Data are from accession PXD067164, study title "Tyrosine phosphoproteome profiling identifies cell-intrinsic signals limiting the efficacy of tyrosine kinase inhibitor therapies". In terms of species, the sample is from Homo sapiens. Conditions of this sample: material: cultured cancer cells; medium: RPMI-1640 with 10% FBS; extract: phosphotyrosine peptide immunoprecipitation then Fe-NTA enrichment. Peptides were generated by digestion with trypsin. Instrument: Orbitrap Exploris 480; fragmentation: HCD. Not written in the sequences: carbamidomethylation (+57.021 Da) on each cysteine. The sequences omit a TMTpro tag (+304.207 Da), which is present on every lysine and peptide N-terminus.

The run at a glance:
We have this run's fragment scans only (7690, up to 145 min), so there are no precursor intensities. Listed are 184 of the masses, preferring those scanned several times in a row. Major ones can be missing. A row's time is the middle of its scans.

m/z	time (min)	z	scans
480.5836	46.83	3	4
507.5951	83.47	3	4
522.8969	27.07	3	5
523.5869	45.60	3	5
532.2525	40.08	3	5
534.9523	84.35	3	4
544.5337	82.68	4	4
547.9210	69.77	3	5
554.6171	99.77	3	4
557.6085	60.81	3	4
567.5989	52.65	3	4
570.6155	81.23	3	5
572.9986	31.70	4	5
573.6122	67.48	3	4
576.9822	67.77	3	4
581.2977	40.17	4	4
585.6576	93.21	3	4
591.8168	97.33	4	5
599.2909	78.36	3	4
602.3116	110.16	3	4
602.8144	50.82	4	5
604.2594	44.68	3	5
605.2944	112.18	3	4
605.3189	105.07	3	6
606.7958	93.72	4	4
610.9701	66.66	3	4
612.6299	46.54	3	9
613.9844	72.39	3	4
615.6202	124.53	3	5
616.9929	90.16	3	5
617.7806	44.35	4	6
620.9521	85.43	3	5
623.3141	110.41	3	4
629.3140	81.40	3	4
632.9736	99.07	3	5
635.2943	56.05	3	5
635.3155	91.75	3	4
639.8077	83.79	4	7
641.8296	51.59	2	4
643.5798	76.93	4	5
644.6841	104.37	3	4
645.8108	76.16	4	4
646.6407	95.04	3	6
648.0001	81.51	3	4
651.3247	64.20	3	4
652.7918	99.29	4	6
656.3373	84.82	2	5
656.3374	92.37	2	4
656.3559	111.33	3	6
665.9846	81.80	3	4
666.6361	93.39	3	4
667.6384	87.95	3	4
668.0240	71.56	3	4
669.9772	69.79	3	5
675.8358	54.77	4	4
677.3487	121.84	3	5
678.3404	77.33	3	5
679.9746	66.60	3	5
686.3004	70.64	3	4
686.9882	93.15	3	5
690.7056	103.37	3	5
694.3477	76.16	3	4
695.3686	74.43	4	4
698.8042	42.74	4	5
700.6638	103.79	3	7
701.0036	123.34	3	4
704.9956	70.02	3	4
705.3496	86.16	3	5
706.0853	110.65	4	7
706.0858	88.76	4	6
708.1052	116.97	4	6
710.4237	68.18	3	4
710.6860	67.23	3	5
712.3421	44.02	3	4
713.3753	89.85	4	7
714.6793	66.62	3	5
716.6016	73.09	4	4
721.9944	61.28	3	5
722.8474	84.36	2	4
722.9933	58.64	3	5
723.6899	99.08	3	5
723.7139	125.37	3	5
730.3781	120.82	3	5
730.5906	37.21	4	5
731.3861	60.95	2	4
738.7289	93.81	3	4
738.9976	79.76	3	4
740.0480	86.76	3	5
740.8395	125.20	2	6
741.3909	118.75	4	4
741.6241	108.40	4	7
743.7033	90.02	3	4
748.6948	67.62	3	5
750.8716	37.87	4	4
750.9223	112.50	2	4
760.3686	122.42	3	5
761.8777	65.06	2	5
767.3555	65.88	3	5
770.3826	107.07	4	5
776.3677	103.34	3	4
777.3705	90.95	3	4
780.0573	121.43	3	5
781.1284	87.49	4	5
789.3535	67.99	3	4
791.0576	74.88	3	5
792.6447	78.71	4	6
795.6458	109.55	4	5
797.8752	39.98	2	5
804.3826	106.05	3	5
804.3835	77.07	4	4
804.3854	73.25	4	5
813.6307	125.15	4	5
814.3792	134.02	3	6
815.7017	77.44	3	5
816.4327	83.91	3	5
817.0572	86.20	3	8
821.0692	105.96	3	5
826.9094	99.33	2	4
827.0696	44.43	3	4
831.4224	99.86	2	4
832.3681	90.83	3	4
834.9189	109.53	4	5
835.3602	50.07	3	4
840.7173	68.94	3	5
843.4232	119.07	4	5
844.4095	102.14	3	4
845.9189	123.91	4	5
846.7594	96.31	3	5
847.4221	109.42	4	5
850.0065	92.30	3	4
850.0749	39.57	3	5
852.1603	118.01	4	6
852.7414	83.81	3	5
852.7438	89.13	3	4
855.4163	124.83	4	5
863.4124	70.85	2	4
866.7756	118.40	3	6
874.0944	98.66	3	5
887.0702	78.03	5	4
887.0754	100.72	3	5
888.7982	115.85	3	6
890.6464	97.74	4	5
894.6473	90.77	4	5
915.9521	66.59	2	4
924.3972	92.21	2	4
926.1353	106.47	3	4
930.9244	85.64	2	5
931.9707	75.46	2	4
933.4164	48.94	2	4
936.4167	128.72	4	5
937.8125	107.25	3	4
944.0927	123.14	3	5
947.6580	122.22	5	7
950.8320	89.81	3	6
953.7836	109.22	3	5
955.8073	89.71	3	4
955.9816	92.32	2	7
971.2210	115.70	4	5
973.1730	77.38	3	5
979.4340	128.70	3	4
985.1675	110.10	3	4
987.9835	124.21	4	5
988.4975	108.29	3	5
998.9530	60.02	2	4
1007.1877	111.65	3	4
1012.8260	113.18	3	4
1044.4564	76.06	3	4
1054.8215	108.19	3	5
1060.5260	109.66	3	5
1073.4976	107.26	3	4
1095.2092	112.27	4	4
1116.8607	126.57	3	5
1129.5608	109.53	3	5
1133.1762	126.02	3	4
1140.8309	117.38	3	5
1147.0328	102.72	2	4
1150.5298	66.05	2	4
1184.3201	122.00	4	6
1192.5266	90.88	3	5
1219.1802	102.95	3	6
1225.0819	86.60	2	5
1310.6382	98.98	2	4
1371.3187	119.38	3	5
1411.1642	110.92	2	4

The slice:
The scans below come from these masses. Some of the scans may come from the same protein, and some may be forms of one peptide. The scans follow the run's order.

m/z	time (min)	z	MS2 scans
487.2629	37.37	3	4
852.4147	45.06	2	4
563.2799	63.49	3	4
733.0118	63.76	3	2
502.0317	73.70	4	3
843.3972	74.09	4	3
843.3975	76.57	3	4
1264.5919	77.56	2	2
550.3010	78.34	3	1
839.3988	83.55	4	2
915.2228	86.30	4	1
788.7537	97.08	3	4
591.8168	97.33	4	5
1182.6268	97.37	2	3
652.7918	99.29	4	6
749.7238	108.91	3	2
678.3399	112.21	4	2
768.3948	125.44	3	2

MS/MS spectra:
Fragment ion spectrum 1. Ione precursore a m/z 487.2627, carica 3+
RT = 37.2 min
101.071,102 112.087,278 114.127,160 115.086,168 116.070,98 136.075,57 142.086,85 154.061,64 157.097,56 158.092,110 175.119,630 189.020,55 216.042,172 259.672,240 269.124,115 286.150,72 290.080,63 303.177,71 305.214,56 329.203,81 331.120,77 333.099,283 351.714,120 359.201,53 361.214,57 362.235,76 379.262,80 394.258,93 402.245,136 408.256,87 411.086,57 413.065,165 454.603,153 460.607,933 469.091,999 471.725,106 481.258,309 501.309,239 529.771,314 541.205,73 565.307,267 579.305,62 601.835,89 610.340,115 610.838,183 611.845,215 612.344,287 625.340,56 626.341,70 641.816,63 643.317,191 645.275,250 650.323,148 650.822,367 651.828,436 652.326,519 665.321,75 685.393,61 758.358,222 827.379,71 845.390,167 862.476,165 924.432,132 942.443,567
Shortlist: {"GRPSLY[Phospho]VQR": "high, 99%"}
From: Mitotic interactor and substrate of PLK1 (MISP, Q8IVT2)
What each peak is: 101.071: imm Q, 112.087: imm R-NH3, 136.075: imm Y, 158.092: y1-NH3, 175.119: y1, 216.042: imm Y(ph), 259.672: b2++, 286.150: y2-NH3, 303.177: y2, 305.214: intact tag, 351.714: b4++, 362.235: b1, 402.245: y3, 408.256: b5++, 454.603: prec-H3PO4+++, 471.725: y7++, 481.258: prec-H2O+++, 501.309: b2-NH3, 529.771: b6++, 541.205: internal PSLY[Phospho], 579.305: b7++, 645.275: y4, 685.393: b4-NH3, 758.358: y5, 827.379: y6-H2O, 845.390: y6, 924.432: y7-H2O, 942.443: y7

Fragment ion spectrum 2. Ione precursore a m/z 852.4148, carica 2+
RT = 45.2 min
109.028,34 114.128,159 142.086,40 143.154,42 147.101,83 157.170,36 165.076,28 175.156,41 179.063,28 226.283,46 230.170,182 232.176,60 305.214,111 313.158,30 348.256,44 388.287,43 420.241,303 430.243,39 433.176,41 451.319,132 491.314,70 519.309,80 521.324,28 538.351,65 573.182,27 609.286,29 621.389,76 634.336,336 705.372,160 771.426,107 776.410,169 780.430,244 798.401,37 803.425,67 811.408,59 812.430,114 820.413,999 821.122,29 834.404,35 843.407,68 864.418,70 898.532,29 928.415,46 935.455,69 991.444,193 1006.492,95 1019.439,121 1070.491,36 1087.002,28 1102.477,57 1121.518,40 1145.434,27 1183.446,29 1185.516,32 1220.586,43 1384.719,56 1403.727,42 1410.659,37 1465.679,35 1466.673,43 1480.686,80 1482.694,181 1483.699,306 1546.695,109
Shortlist: {"DVDAAY[Phospho]M[Oxidation]SK": "high, 99%"}
From: Keratin, type II cytoskeletal 7 (KRT7, P08729) (or a close relative)
What each peak is: 305.214: intact tag, 420.241: b1, 451.319: y1, 491.314: a2, 519.309: b2, 521.324: y2-NH3, 538.351: y2, 621.389: y3-CH4SO, 634.336: b3, 705.372: b4, 776.410: b5, 803.425: prec-H3PO4++, 820.413: prec-CH4SO++, 843.407: prec-H2O++, 864.418: y4-CH4SO, 928.415: y4, 935.455: y5-CH4SO, 991.444: a6, 1006.492: y6-CH4SO, 1019.439: b6, 1070.491: y6, 1102.477: b7-CH4SO, 1121.518: y7-CH4SO, 1185.516: y7, 1220.586: y8-CH4SO

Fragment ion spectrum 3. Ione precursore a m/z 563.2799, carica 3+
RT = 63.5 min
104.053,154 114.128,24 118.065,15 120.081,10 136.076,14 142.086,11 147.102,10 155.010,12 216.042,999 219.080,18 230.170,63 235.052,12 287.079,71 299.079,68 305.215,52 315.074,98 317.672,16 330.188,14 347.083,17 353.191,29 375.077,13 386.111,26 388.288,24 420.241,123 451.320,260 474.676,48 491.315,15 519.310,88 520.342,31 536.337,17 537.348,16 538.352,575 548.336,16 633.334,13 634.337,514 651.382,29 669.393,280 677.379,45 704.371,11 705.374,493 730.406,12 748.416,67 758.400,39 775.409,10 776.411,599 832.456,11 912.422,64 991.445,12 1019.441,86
Relative to scan 2, the neutral mass is about 16.00 Da lighter. Recurring here: scan 2's b1, b2, b3, b4, b5, b6, y1 and y2. Shifted by that mass: that scan's y4 to 912.422.
Shortlist: {"DVDAAY[Phospho]MSK": "high, 99%"}
From: Keratin, type II cytoskeletal 7 (KRT7, P08729) (or a close relative)
What each peak is: 104.053: imm M, 136.076: imm Y, 216.042: imm Y(ph), 219.080: internal MS, 287.079: internal AY[Phospho]-CO, 305.215: intact tag, 315.074: internal AY[Phospho], 347.083: internal Y[Phospho]M-CO, 375.077: internal Y[Phospho]M, 386.111: internal AAY[Phospho], 420.241: b1, 451.320: y1, 491.315: a2, 519.310: b2, 520.342: y2-H2O, 538.352: y2, 634.337: b3, 651.382: y3-H2O, 669.393: y3, 677.379: a4, 705.374: b4, 748.416: a5, 758.400: b5-H2O, 776.411: b5, 912.422: y4, 991.445: a6, 1019.441: b6

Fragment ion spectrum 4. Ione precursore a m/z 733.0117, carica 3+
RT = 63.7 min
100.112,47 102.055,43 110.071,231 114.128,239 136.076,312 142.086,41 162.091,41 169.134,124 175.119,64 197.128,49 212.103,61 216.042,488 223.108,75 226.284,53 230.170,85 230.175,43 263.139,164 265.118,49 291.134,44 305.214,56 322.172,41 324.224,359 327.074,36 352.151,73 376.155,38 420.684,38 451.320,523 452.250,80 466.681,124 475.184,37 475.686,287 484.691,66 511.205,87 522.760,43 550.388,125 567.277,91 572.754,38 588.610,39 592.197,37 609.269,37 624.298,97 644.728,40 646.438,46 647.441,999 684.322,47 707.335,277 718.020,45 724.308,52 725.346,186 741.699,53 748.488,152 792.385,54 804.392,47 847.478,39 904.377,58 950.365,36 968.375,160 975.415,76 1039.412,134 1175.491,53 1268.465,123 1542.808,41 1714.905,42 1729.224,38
Shortlist: {"M[Oxidation]DGTY[Phospho]ACSYTPVK": "high, 99%"}
From: Filamin-B (FLNB, O75369)
What each peak is: 136.076: imm Y, 169.134: internal PV-CO, 197.128: internal PV, 216.042: imm Y(ph), 265.118: internal YT, 305.214: intact tag, 324.224: y3++, 352.151: internal SYT, 451.320: y1, 452.250: b1, 550.388: y2, 567.277: b2, 624.298: b3, 647.441: y3, 707.335: b4-H2O, 725.346: b4, 748.488: y4, 904.377: b5-CH4SO, 950.365: b5-H2O, 968.375: b5, 975.415: b6-CH4SO, 1039.412: b6, 1268.465: b8-H2O

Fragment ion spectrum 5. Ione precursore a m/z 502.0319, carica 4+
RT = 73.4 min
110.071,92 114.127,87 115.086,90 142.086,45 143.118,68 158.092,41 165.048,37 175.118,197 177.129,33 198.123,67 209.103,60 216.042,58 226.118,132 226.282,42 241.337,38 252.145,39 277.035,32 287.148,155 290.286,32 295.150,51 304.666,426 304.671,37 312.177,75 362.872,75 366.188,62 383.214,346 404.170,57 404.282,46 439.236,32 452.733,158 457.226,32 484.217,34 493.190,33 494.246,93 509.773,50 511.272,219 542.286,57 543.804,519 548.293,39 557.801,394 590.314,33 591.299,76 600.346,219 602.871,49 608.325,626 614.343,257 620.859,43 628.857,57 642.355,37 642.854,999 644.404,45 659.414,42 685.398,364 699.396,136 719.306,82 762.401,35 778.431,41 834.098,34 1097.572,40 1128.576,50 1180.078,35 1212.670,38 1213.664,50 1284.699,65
Shortlist: {"VTRY[Phospho]PILGIPQAHR": "high, 99%"}
From: Mitotic interactor and substrate of PLK1 (MISP, Q8IVT2)
What each peak is: 110.071: imm H, 158.092: y1-NH3, 175.118: y1, 198.123: internal PQ-CO, 209.103: internal AH, 216.042: imm Y(ph), 226.118: internal PQ, 295.150: y2-NH3, 304.666: y5++, 312.177: y2, 366.188: y3-NH3, 383.214: y3, 404.282: b1, 452.733: b4++, 494.246: y4-NH3, 511.272: y4, 557.801: b6++, 591.299: y5-NH3, 608.325: y5, 614.343: b7++, 642.854: b8++, 644.404: b3-NH3, 699.396: b9++, 778.431: y7, 1097.572: b6-NH3, 1284.699: b8

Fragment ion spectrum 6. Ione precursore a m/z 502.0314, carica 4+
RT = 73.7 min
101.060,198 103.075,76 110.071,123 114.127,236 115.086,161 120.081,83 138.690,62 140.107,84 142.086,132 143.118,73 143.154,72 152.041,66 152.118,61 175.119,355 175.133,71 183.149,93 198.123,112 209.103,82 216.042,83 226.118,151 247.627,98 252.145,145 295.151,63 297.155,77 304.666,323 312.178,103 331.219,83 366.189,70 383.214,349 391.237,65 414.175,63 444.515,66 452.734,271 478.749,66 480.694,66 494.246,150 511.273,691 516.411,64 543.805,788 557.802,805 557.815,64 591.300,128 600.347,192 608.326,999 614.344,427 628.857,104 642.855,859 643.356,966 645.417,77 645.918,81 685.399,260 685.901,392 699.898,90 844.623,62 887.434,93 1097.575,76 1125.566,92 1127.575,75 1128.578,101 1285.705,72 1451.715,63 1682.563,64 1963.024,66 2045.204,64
The same precursor as scan 5 and at about the same time. Shared peaks include that scan's b7++, b8++, y1, y2, y3, y4, y5 and y5++.
Shortlist: {"VTRY[Phospho]PILGIPQAHR": "high, 99%"}
From: Mitotic interactor and substrate of PLK1 (MISP, Q8IVT2)
What each peak is: 110.071: imm H, 175.119: y1, 198.123: internal PQ-CO, 209.103: internal AH, 216.042: imm Y(ph), 226.118: internal PQ, 247.627: y4-NH3++, 295.151: y2-NH3, 297.155: internal PQA, 304.666: y5++, 312.178: y2, 331.219: b3++, 366.189: y3-NH3, 383.214: y3, 452.734: b4++, 494.246: y4-NH3, 511.273: y4, 557.802: b6++, 591.300: y5-NH3, 608.326: y5, 614.344: b7++, 642.855: b8++, 643.356: b8++ 13C, 887.434: b4-NH3, 1097.575: b6-NH3

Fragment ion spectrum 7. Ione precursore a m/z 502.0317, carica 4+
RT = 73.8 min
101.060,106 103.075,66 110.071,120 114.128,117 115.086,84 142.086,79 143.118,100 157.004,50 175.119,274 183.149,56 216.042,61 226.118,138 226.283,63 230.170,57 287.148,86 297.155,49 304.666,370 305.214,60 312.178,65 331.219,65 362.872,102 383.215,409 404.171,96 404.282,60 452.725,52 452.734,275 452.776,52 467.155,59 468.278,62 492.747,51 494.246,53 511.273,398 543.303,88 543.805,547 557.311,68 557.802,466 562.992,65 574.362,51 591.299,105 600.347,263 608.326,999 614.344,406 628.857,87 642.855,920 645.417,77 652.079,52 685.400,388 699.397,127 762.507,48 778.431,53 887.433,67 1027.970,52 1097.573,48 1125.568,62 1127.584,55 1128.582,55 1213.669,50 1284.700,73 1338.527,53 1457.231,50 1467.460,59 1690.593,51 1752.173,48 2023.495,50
Same precursor as scan 5 and at about the same time. Shared peaks include that scan's b9++, y1, y2, y3, y4, y5, y5++ and y7.
Shortlist: {"VTRY[Phospho]PILGIPQAHR": "high, 99%"}
From: Mitotic interactor and substrate of PLK1 (MISP, Q8IVT2)
What each peak is: 110.071: imm H, 175.119: y1, 216.042: imm Y(ph), 226.118: internal PQ, 297.155: internal PQA, 304.666: y5++, 305.214: intact tag, 312.178: y2, 331.219: b3++, 383.215: y3, 404.282: b1, 452.734: b4++, 492.747: b5-NH3++, 494.246: y4-NH3, 511.273: y4, 557.802: b6++, 591.299: y5-NH3, 608.326: y5, 614.344: b7++, 642.855: b8++, 699.397: b9++, 778.431: y7, 887.433: b4-NH3, 1097.573: b6-NH3, 1284.700: b8

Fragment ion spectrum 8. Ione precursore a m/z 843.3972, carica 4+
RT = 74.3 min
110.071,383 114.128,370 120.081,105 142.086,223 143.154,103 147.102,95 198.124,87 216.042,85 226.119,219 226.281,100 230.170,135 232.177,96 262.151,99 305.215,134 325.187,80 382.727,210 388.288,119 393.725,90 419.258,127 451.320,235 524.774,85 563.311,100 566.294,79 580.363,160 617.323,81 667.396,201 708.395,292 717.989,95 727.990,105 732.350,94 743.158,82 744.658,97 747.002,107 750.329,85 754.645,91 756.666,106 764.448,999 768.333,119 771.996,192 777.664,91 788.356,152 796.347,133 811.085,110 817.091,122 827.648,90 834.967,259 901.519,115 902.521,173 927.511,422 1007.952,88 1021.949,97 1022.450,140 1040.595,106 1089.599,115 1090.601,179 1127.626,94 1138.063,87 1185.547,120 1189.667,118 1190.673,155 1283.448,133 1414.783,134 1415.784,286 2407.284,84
Shortlist: {"NM[Oxidation]DDY[Phospho]EDFDEKHSIYPSEK": "high, 99%"}
From: G-protein coupled receptor-associated protein LMBRD2 (LMBRD2, Q68DH5)
What each peak is: 110.071: imm H, 120.081: imm F, 216.042: imm Y(ph), 305.215: intact tag, 382.727: y4++, 419.258: b1, 451.320: y1, 566.294: b2, 580.363: y2, 617.323: b3-CH4SO, 667.396: y3, 732.350: b4-CH4SO, 764.448: y4, 777.664: b13+++, 796.347: b4, 927.511: y5, 1040.595: y6, 1127.626: y7, 1283.448: b7

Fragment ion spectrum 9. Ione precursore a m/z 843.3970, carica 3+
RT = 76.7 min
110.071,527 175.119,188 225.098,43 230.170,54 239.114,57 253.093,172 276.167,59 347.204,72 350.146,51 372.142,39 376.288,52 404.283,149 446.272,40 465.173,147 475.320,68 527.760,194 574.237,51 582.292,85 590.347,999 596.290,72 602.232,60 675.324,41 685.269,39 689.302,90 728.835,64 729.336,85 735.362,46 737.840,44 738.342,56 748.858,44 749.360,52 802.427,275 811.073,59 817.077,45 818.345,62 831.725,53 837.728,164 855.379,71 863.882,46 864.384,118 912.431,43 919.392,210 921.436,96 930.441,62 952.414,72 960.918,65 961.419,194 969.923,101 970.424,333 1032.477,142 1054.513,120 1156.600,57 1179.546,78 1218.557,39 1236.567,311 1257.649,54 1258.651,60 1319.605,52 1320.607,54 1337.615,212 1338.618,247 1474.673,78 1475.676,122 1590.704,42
Shortlist: {"VADPDHDHTGFLTEY[Phospho]VATR": "high, 99%"}
From: Mitogen-activated protein kinase 1 (MAPK1, P28482)
What each peak is: 110.071: imm H, 175.119: y1, 225.098: internal DH-CO, 239.114: internal HT, 253.093: internal DH, 276.167: y2, 347.204: y3, 350.146: internal PDH, 376.288: a1, 404.283: b1, 446.272: y4, 465.173: internal DPDH, 475.320: b2, 527.760: b7++, 590.347: b3, 596.290: b8++, 602.232: internal PDHDH, 675.324: b10++, 689.302: y5, 728.835: y12-H2O++, 729.336: y12-H2O++ 13C, 737.840: y12++, 738.342: y12++ 13C, 748.858: b11++, 749.360: b11++ 13C, 802.427: b5, 818.345: y6, 837.728: prec-NH3+++, 863.882: y14++, 919.392: y7, 960.918: y16-H2O++, 969.923: y16++, 1032.477: y8, 1054.513: b7, 1179.546: y9, 1218.557: y10-H2O, 1236.567: y10, 1319.605: y11-H2O, 1320.607: y11-H2O 13C, 1337.615: y11, 1338.618: y11 13C, 1474.673: y12, 1475.676: y12 13C

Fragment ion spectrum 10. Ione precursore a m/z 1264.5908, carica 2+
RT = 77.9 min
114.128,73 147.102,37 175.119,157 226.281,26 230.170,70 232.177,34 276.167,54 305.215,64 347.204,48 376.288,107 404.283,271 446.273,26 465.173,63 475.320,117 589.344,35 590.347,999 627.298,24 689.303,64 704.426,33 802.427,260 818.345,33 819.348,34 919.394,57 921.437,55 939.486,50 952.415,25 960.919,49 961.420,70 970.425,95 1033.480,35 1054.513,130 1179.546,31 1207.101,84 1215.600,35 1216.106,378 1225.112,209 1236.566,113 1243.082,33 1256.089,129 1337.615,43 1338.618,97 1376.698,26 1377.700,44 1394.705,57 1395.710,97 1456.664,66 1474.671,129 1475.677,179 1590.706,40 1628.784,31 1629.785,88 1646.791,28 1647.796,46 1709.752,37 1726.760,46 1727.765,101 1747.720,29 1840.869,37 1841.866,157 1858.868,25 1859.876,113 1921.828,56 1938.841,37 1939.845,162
Same neutral mass as scan 9, at another charge. Shared peaks include scan 9's y4, y5, y6, y7, y9, y10, y11 and y12.
Shortlist: {"VADPDHDHTGFLTEY[Phospho]VATR": "high, 99%"}
From: Mitogen-activated protein kinase 1 (MAPK1, P28482)
What each peak is: 175.119: y1, 276.167: y2, 305.215: intact tag, 347.204: y3, 376.288: a1, 404.283: b1, 446.273: y4, 465.173: internal DPDH, 475.320: b2, 590.347: b3, 689.303: y5, 802.427: b5, 818.345: y6, 819.348: y6 13C, 919.394: y7, 939.486: b6, 960.919: y16-H2O++, 961.420: y16-H2O++ 13C, 1054.513: b7, 1179.546: y9, 1215.600: prec-H3PO4++, 1236.566: y10, 1256.089: prec-NH3++, 1337.615: y11, 1456.664: y12-H2O, 1474.671: y12, 1475.677: y12 13C, 1726.760: y14, 1921.828: y16-NH3, 1938.841: y16

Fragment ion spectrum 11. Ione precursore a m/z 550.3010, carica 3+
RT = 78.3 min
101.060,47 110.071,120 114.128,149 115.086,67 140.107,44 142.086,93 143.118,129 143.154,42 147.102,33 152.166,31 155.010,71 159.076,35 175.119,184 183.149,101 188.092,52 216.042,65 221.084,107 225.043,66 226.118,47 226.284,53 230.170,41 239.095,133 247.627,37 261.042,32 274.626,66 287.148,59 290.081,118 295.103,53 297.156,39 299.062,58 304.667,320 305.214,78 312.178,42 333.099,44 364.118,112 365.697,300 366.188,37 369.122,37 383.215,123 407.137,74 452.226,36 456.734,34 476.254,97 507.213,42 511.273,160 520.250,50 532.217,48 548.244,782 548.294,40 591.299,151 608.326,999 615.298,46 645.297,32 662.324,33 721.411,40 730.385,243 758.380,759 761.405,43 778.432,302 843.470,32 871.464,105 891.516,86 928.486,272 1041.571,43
Relative to scan 6, this peptide measures about 356.22 Da lighter. Shared peaks include scan 6's y1, y2, y3, y4, y5 and y5++.
Shortlist: {"Y[Phospho]PILGIPQAHR": "high, 99%"}
From: Mitotic interactor and substrate of PLK1 (MISP, Q8IVT2)
What each peak is: 110.071: imm H, 175.119: y1, 216.042: imm Y(ph), 226.118: internal PQ, 247.627: y4-NH3++, 297.156: internal PQA, 304.667: y5++, 305.214: intact tag, 312.178: y2, 366.188: y3-NH3, 383.215: y3, 511.273: y4, 520.250: a1, 548.244: b1, 591.299: y5-NH3, 608.326: y5, 645.297: b2, 721.411: y6, 730.385: a3, 758.380: b3, 761.405: y7-NH3, 778.432: y7, 843.470: a4, 871.464: b4, 891.516: y8, 928.486: b5, 1041.571: b6

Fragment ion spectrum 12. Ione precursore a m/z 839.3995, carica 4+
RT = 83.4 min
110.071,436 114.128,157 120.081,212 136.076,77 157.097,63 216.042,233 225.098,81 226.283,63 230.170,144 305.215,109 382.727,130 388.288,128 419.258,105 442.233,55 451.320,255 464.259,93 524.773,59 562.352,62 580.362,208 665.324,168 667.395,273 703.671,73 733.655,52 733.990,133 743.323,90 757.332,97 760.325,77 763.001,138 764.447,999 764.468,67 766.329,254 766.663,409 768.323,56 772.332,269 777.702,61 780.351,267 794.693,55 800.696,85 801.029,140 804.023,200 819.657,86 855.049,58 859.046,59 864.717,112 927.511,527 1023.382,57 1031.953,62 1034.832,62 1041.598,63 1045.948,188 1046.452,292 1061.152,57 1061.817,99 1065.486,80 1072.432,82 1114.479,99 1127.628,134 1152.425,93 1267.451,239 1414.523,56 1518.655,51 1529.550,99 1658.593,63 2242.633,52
Relative to scan 8, the neutral mass is about 15.99 Da lighter. Recurring here: scan 8's b1, y1, y2, y3, y4, y4++, y5 and y7. Shifted by that mass, divided by the ion's charge: that scan's b4 to 780.351, b7 to 1267.451, b13+++ to 772.332.
Shortlist: {"NMDDY[Phospho]EDFDEKHSIYPSEK": "high, 99%"}
From: G-protein coupled receptor-associated protein LMBRD2 (LMBRD2, Q68DH5)
What each peak is: 110.071: imm H, 120.081: imm F, 136.076: imm Y, 216.042: imm Y(ph), 225.098: internal HS, 305.215: intact tag, 382.727: y4++, 419.258: b1, 451.320: y1, 464.259: y5++, 562.352: y2-H2O, 580.362: y2, 665.324: b3, 667.395: y3, 743.323: b12+++, 764.447: y4, 772.332: b13+++, 780.351: b4, 927.511: y5, 1023.382: b5, 1045.948: b11++, 1046.452: b11++ 13C, 1114.479: b12++, 1127.628: y7, 1152.425: b6, 1267.451: b7, 1414.523: b8, 1529.550: b9, 1658.593: b10

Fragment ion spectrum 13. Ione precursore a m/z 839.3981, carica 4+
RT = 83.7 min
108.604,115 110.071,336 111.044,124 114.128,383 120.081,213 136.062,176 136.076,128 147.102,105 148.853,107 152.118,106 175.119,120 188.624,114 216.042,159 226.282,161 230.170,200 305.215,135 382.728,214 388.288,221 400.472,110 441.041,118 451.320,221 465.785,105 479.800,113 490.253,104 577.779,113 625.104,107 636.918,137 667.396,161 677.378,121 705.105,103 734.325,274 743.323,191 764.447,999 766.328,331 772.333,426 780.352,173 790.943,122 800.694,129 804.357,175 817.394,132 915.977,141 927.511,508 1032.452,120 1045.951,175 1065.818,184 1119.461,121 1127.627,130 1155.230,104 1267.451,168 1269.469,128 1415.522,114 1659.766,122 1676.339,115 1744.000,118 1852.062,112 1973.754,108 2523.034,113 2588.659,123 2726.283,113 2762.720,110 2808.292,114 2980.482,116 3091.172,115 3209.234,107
The same precursor as scan 12 and at about the same time. Shared peaks include that scan's b12+++, b13+++, y1, y3, y4, y4++, y5 and y7.
Shortlist: {"NMDDY[Phospho]EDFDEKHSIYPSEK": "high, 99%"}
From: G-protein coupled receptor-associated protein LMBRD2 (LMBRD2, Q68DH5)
What each peak is: 110.071: imm H, 120.081: imm F, 136.076: imm Y, 216.042: imm Y(ph), 305.215: intact tag, 382.728: y4++, 451.320: y1, 667.396: y3, 677.378: internal DEK, 743.323: b12+++, 764.447: y4, 772.333: b13+++, 780.352: b4, 927.511: y5, 1045.951: b11++, 1127.627: y7, 1267.451: b7

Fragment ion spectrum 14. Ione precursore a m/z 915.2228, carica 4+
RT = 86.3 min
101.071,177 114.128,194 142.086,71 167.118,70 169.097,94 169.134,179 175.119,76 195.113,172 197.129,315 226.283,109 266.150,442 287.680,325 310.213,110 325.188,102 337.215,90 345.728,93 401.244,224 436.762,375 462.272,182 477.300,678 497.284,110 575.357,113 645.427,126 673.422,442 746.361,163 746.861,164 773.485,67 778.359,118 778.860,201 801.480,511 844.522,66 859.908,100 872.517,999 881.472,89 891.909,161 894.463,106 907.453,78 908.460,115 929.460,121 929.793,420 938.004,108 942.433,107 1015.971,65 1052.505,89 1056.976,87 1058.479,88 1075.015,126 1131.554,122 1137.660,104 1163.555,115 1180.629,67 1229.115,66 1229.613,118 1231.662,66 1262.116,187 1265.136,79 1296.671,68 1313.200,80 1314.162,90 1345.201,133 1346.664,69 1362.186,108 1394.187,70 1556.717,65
Shortlist: {"TAPVQAPPAPVIVTETPEPAM[Oxidation]TSGVY[Phospho]RPPGAR": "fairly high, 90%"}
From: Protein CDV3 homolog (CDV3, Q9UKY7)
What each peak is: 101.071: imm Q, 175.119: y1, 266.150: internal APP, 310.213: internal PVI, 325.188: internal PVQ, 462.272: internal PPAPV, 477.300: b2, 497.284: y5, 575.357: internal PPAPVI, 645.427: a4, 673.422: b4, 746.361: y14-CH4SO++, 746.861: y14-CH4SO++ 13C, 773.485: a5, 778.359: y14++, 778.860: y14++ 13C, 801.480: b5, 844.522: a6, 872.517: b6, 929.460: y26+++, 1052.505: y9, 1056.976: y19++, 1137.660: b9

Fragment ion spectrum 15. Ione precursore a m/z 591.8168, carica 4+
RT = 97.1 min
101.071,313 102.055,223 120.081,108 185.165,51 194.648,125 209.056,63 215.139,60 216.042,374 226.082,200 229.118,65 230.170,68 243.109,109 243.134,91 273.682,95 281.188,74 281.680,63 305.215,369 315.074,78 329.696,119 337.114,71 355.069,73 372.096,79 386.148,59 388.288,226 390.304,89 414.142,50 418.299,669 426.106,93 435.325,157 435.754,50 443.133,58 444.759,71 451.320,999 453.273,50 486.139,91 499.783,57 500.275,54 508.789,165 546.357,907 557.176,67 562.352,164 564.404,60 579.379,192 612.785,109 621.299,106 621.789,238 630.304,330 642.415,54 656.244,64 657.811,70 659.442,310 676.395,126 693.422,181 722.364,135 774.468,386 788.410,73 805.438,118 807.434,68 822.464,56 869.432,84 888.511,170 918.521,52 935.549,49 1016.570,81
Shortlist: {"LQLDNQY[Phospho]AVLENQK": "high, 99%"}
From: Protein CDV3 homolog (CDV3, Q9UKY7)
What each peak is: 101.071: imm Q, 102.055: imm E, 215.139: internal LE-CO, 216.042: imm Y(ph), 229.118: internal LD, 243.109: internal NQ, 243.134: internal LE, 281.680: y2-NH3++, 305.215: intact tag, 315.074: internal Y[Phospho]A, 372.096: internal QY[Phospho], 390.304: a1, 414.142: internal Y[Phospho]AV, 418.299: b1, 443.133: internal QY[Phospho]A, 451.320: y1, 486.139: internal NQY[Phospho], 546.357: b2, 557.176: internal NQY[Phospho]A, 562.352: y2-NH3, 579.379: y2, 642.415: b3-NH3, 659.442: b3, 676.395: y3-NH3, 693.422: y3, 774.468: b4, 805.438: y4-NH3, 822.464: y4, 888.511: b5, 918.521: y5-NH3, 935.549: y5, 1016.570: b6

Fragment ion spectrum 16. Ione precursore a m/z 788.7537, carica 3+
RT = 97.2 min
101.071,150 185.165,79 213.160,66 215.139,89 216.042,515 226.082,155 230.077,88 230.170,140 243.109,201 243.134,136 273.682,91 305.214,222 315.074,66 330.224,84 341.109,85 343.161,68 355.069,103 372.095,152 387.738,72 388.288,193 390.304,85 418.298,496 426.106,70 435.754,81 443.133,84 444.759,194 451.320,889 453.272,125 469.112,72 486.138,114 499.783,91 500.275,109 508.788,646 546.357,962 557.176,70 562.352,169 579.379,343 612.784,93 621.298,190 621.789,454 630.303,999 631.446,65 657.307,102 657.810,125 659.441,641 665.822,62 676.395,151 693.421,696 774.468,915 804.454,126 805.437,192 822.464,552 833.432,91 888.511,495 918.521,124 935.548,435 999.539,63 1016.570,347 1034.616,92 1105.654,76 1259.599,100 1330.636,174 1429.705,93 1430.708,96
Same neutral mass as scan 15, in a different charge state and at about the same time. Recurring here: scan 15's b4, b5, b6, y1, y2, y3, y4 and y5.
Shortlist: {"LQLDNQY[Phospho]AVLENQK": "high, 99%"}
From: Protein CDV3 homolog (CDV3, Q9UKY7)
What each peak is: 101.071: imm Q, 185.165: internal VL-CO, 213.160: internal VL, 215.139: internal LE-CO, 216.042: imm Y(ph), 230.077: internal DN, 243.109: internal NQ, 243.134: internal LE, 305.214: intact tag, 315.074: internal Y[Phospho]A, 343.161: internal LDN, 372.095: internal QY[Phospho], 390.304: a1, 418.298: b1, 443.133: internal QY[Phospho]A, 451.320: y1, 486.138: internal NQY[Phospho], 546.357: b2, 557.176: internal NQY[Phospho]A, 562.352: y2-NH3, 579.379: y2, 631.446: a3, 659.441: b3, 676.395: y3-NH3, 693.421: y3, 774.468: b4, 804.454: y4-H2O, 805.437: y4-NH3, 822.464: y4, 888.511: b5, 918.521: y5-NH3, 935.548: y5, 999.539: b6-NH3, 1016.570: b6, 1034.616: y6, 1105.654: y7, 1259.599: b7, 1330.636: b8, 1429.705: b9, 1430.708: b9 13C

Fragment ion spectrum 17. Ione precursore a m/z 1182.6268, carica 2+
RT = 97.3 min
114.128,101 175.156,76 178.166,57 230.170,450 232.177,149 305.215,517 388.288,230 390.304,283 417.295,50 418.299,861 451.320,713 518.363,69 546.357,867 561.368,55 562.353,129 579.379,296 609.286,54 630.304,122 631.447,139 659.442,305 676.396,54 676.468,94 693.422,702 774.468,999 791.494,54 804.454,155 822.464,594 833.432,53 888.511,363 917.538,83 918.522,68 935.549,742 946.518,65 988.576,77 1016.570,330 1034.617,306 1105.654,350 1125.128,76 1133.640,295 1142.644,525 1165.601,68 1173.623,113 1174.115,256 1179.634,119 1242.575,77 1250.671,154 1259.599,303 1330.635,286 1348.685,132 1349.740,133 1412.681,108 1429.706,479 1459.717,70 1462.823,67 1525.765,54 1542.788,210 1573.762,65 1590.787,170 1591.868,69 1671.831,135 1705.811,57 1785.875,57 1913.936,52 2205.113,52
Same neutral mass as scan 16, at another charge and at about the same time. The peaks in common include scan 16's b9, y1, y2, y3, y4, y5, y6 and y7.
Shortlist: {"LQLDNQY[Phospho]AVLENQK": "high, 99%"}
From: Protein CDV3 homolog (CDV3, Q9UKY7)
What each peak is: 305.215: intact tag, 390.304: a1, 418.299: b1, 451.320: y1, 518.363: a2, 546.357: b2, 561.368: y2-H2O, 562.353: y2-NH3, 579.379: y2, 631.447: a3, 659.442: b3, 676.396: y3-NH3, 693.422: y3, 774.468: b4, 804.454: y4-H2O, 822.464: y4, 888.511: b5, 917.538: y5-H2O, 918.522: y5-NH3, 935.549: y5, 988.576: a6, 1016.570: b6, 1034.617: y6, 1105.654: y7, 1133.640: prec-H3PO4++, 1173.623: prec-H2O++, 1174.115: prec-NH3++, 1242.575: b7-NH3, 1259.599: b7, 1330.635: b8, 1348.685: y8, 1412.681: b9-NH3, 1429.706: b9, 1459.717: y9-NH3, 1525.765: b10-NH3, 1542.788: b10, 1573.762: y10-NH3, 1590.787: y10, 1671.831: b11, 1705.811: y11, 1785.875: b12, 1913.936: b13

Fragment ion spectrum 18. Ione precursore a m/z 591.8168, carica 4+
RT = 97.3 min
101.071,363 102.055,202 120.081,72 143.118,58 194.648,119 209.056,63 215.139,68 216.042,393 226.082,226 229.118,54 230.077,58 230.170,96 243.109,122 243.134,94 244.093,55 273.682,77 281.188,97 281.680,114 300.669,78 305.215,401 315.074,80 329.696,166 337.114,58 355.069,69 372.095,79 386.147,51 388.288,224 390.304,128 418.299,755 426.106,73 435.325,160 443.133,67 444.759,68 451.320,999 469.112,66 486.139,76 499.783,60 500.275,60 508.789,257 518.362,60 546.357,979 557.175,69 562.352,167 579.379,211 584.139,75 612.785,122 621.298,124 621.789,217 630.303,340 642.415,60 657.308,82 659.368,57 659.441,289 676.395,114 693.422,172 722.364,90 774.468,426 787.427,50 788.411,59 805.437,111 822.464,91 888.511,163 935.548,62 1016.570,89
Same precursor as scan 15 and at about the same time. The peaks in common include that scan's b4, b5, b6, y1, y2, y3, y4 and y5.
Shortlist: {"LQLDNQY[Phospho]AVLENQK": "high, 99%"}
From: Protein CDV3 homolog (CDV3, Q9UKY7)
What each peak is: 101.071: imm Q, 102.055: imm E, 215.139: internal LE-CO, 216.042: imm Y(ph), 226.082: internal EN-H2O, 229.118: internal LD, 230.077: internal DN, 243.109: internal NQ, 243.134: internal LE, 244.093: internal EN, 281.680: y2-NH3++, 305.215: intact tag, 315.074: internal Y[Phospho]A, 372.095: internal QY[Phospho], 390.304: a1, 418.299: b1, 443.133: internal QY[Phospho]A, 451.320: y1, 486.139: internal NQY[Phospho], 518.362: a2, 546.357: b2, 557.175: internal NQY[Phospho]A, 562.352: y2-NH3, 579.379: y2, 642.415: b3-NH3, 659.441: b3, 676.395: y3-NH3, 693.422: y3, 774.468: b4, 805.437: y4-NH3, 822.464: y4, 888.511: b5, 935.548: y5, 1016.570: b6

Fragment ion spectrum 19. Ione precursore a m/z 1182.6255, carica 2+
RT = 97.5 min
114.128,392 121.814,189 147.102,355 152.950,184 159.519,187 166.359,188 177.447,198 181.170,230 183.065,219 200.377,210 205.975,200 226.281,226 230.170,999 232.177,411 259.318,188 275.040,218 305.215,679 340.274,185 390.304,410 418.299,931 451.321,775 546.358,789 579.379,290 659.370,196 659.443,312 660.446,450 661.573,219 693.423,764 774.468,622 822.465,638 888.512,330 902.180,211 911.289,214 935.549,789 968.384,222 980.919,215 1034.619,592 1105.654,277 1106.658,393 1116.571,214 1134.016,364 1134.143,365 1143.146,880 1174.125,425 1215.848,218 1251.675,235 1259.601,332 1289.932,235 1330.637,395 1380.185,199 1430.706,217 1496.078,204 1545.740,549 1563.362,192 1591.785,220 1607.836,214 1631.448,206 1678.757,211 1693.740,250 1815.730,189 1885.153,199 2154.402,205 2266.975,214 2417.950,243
The same neutral mass as scan 15, at another charge and at about the same time. Recurring here: that scan's b3, b4, b5, y1, y2, y3, y4 and y5.
Shortlist: {"LQLDNQY[Phospho]AVLENQK": "high, 99%"}
From: Protein CDV3 homolog (CDV3, Q9UKY7)
What each peak is: 305.215: intact tag, 390.304: a1, 418.299: b1, 451.321: y1, 546.358: b2, 579.379: y2, 659.443: b3, 693.423: y3, 774.468: b4, 822.465: y4, 888.512: b5, 935.549: y5, 1034.619: y6, 1105.654: y7, 1259.601: b7, 1330.637: b8

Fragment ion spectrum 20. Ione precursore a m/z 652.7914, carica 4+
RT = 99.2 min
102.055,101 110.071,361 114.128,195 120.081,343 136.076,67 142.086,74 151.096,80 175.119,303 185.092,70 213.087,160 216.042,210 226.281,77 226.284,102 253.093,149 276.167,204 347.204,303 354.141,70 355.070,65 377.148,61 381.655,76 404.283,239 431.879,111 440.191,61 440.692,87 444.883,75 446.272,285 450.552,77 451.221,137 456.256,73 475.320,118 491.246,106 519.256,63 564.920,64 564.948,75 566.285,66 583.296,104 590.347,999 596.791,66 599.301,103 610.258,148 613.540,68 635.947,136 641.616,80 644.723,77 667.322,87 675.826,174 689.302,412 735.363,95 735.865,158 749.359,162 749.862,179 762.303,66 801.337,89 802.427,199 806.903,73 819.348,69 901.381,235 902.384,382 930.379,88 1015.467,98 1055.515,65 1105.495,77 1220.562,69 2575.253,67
Against scan 9, this peptide measures about 79.97 Da heavier. Recurring here: scan 9's b2, b3, b5, y1, y2, y3, y4 and y5.
Shortlist: {"VADPDHDHTGFLT[Phospho]EY[Phospho]VATR": "medium, 80%", "VADPDHDHT[Phospho]GFLTEY[Phospho]VATR": "very low, 15%"}
These differ only in where the modification sits.
From: Mitogen-activated protein kinase 1 (MAPK1, P28482)
What each peak is for the leading candidate: 102.055: imm E, 110.071: imm H, 120.081: imm F, 136.076: imm Y, 175.119: y1, 185.092: internal DP-CO, 213.087: internal DP, 216.042: imm Y(ph), 253.093: internal DH, 276.167: y2, 347.204: y3, 354.141: internal DHT, 404.283: b1, 446.272: y4, 450.552: b10+++, 475.320: b2, 590.347: b3, 689.302: y5, 802.427: b5, 901.381: y7-H3PO4

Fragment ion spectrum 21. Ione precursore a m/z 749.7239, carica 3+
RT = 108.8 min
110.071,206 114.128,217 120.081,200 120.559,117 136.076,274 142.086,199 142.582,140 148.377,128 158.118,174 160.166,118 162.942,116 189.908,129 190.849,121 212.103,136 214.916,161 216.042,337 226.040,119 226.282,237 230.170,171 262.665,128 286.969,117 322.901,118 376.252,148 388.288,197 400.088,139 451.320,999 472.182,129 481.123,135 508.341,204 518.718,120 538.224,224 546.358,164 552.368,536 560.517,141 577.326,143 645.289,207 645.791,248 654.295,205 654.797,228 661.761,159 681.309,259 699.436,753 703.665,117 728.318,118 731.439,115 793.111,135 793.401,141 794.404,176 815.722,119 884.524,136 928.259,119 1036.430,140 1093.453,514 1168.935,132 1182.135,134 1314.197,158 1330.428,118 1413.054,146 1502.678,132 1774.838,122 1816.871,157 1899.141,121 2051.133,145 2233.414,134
Shortlist: {"ANSTDY[Phospho]GLTAAVFTK": "high, 99%"}
From: Retinaldehyde dehydrogenase 3 (ALDH1A3, P47895)
What each peak is: 120.081: imm F, 136.076: imm Y, 216.042: imm Y(ph), 376.252: b1, 451.320: y1, 552.368: y2, 577.326: b3, 699.436: y3, 793.401: b5, 1036.430: b6, 1093.453: b7

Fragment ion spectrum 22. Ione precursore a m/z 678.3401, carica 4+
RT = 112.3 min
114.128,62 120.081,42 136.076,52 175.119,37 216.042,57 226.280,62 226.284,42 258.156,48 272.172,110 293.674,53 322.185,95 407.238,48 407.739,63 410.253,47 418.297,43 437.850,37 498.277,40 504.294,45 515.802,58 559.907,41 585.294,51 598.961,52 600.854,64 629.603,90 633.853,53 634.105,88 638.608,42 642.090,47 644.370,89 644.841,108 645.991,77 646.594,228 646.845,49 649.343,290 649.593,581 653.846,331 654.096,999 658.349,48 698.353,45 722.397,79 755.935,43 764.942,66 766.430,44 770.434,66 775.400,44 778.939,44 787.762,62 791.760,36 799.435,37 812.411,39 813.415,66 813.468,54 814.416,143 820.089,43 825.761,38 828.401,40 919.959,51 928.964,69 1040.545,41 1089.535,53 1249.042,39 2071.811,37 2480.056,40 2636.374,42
Shortlist: {"LSSARPGGLGSSS[Phospho]LY[Phospho]GLGASRPR": "medium, 75%", "LSSARPGGLGSS[Phospho]SLY[Phospho]GLGASRPR": "very low, 20%"}
These differ only in where the modification sits.
From: Keratin, type II cytoskeletal 7 (KRT7, P08729) (or a close relative)
What each peak is for the leading candidate: 136.076: imm Y, 175.119: y1, 216.042: imm Y(ph), 258.156: y4++, 272.172: y2, 293.674: y5++, 322.185: y6++, 407.238: y8++, 410.253: b5++, 418.297: b1, 498.277: y4-NH3, 515.802: b8++, 585.294: y10++, 600.854: b10++, 644.370: b11++, 653.846: prec-H3PO4++++, 654.096: prec-H3PO4++++ 13C, 722.397: b13-H3PO4++, 778.939: b14-H3PO4++, 813.468: y8, 928.964: b16-H3PO4++

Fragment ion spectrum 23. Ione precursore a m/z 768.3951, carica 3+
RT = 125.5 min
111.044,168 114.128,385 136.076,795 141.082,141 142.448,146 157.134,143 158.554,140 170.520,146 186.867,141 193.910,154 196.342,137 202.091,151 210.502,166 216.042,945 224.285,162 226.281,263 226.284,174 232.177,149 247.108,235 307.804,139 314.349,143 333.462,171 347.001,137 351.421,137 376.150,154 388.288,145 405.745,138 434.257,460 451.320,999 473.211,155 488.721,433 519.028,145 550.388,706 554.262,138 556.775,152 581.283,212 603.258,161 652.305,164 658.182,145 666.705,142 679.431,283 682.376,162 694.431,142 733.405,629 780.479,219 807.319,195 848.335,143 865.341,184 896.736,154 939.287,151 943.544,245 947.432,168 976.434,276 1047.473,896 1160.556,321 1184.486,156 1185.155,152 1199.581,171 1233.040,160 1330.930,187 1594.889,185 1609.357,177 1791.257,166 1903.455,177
Shortlist: {"ELGEY[Phospho]ALAEYTEVK": "high, 99%"}
From: Retinaldehyde dehydrogenase 3 (ALDH1A3, P47895)
What each peak is: 136.076: imm Y, 216.042: imm Y(ph), 434.257: b1, 451.320: y1, 550.388: y2, 679.431: y3, 733.405: b4, 780.479: y4, 943.544: y5, 976.434: b5, 1047.473: b6, 1160.556: b7

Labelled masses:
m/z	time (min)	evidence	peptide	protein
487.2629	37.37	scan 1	GRPSLY[Phospho]VQR	MISP
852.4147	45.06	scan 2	DVDAAY[Phospho]M[Oxidation]SK	KRT7 (or a close relative)
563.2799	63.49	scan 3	DVDAAY[Phospho]MSK	KRT7 (or a close relative)
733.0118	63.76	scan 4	M[Oxidation]DGTY[Phospho]ACSYTPVK	FLNB
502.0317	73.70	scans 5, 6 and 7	VTRY[Phospho]PILGIPQAHR	MISP
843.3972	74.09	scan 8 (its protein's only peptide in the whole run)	NM[Oxidation]DDY[Phospho]EDFDEKHSIYPSEK	LMBRD2 (rests on one peptide)
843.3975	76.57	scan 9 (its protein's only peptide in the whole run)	VADPDHDHTGFLTEY[Phospho]VATR	MAPK1 (rests on one peptide)
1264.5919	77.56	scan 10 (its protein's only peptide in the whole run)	VADPDHDHTGFLTEY[Phospho]VATR	MAPK1 (rests on one peptide)
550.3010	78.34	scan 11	Y[Phospho]PILGIPQAHR	MISP
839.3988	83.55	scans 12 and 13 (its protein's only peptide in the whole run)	NMDDY[Phospho]EDFDEKHSIYPSEK	LMBRD2 (rests on one peptide)
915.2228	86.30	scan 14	TAPVQAPPAPVIVTETPEPAM[Oxidation]TSGVY[Phospho]RPPGAR	CDV3
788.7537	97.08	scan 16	LQLDNQY[Phospho]AVLENQK	CDV3
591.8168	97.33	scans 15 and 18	LQLDNQY[Phospho]AVLENQK	CDV3
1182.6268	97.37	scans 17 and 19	LQLDNQY[Phospho]AVLENQK	CDV3
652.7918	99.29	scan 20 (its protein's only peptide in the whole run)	VADPDHDHTGFLT[Phospho]EY[Phospho]VATR (site uncertain)	MAPK1 (rests on one peptide)
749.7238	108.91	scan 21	ANSTDY[Phospho]GLTAAVFTK	ALDH1A3
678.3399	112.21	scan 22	LSSARPGGLGSSS[Phospho]LY[Phospho]GLGASRPR (site uncertain)	KRT7 (or a close relative)
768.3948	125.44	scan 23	ELGEY[Phospho]ALAEYTEVK	ALDH1A3

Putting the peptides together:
- Scans 1, 5, 6, 7 and 11: 3 peptides of Mitotic interactor and substrate of PLK1 (MISP, Q8IVT2). These scans cover residues 4-17 and 345-353 of its 679 residues.
- Scans 2, 3 and 22: 2 peptides of Keratin, type II cytoskeletal 7 (KRT7, P08729). These scans cover residues 26-48 and 200-208 of its 469 residues.
- Scans 14, 15, 16, 17, 18 and 19: 2 peptides of Protein CDV3 homolog (CDV3, Q9UKY7). These scans cover residues 144-175 and 238-251 of its 258 residues.
- Scans 21 and 23: 2 peptides of Retinaldehyde dehydrogenase 3 (ALDH1A3, P47895). These scans cover residues 432-446 and 488-501 of its 512 residues.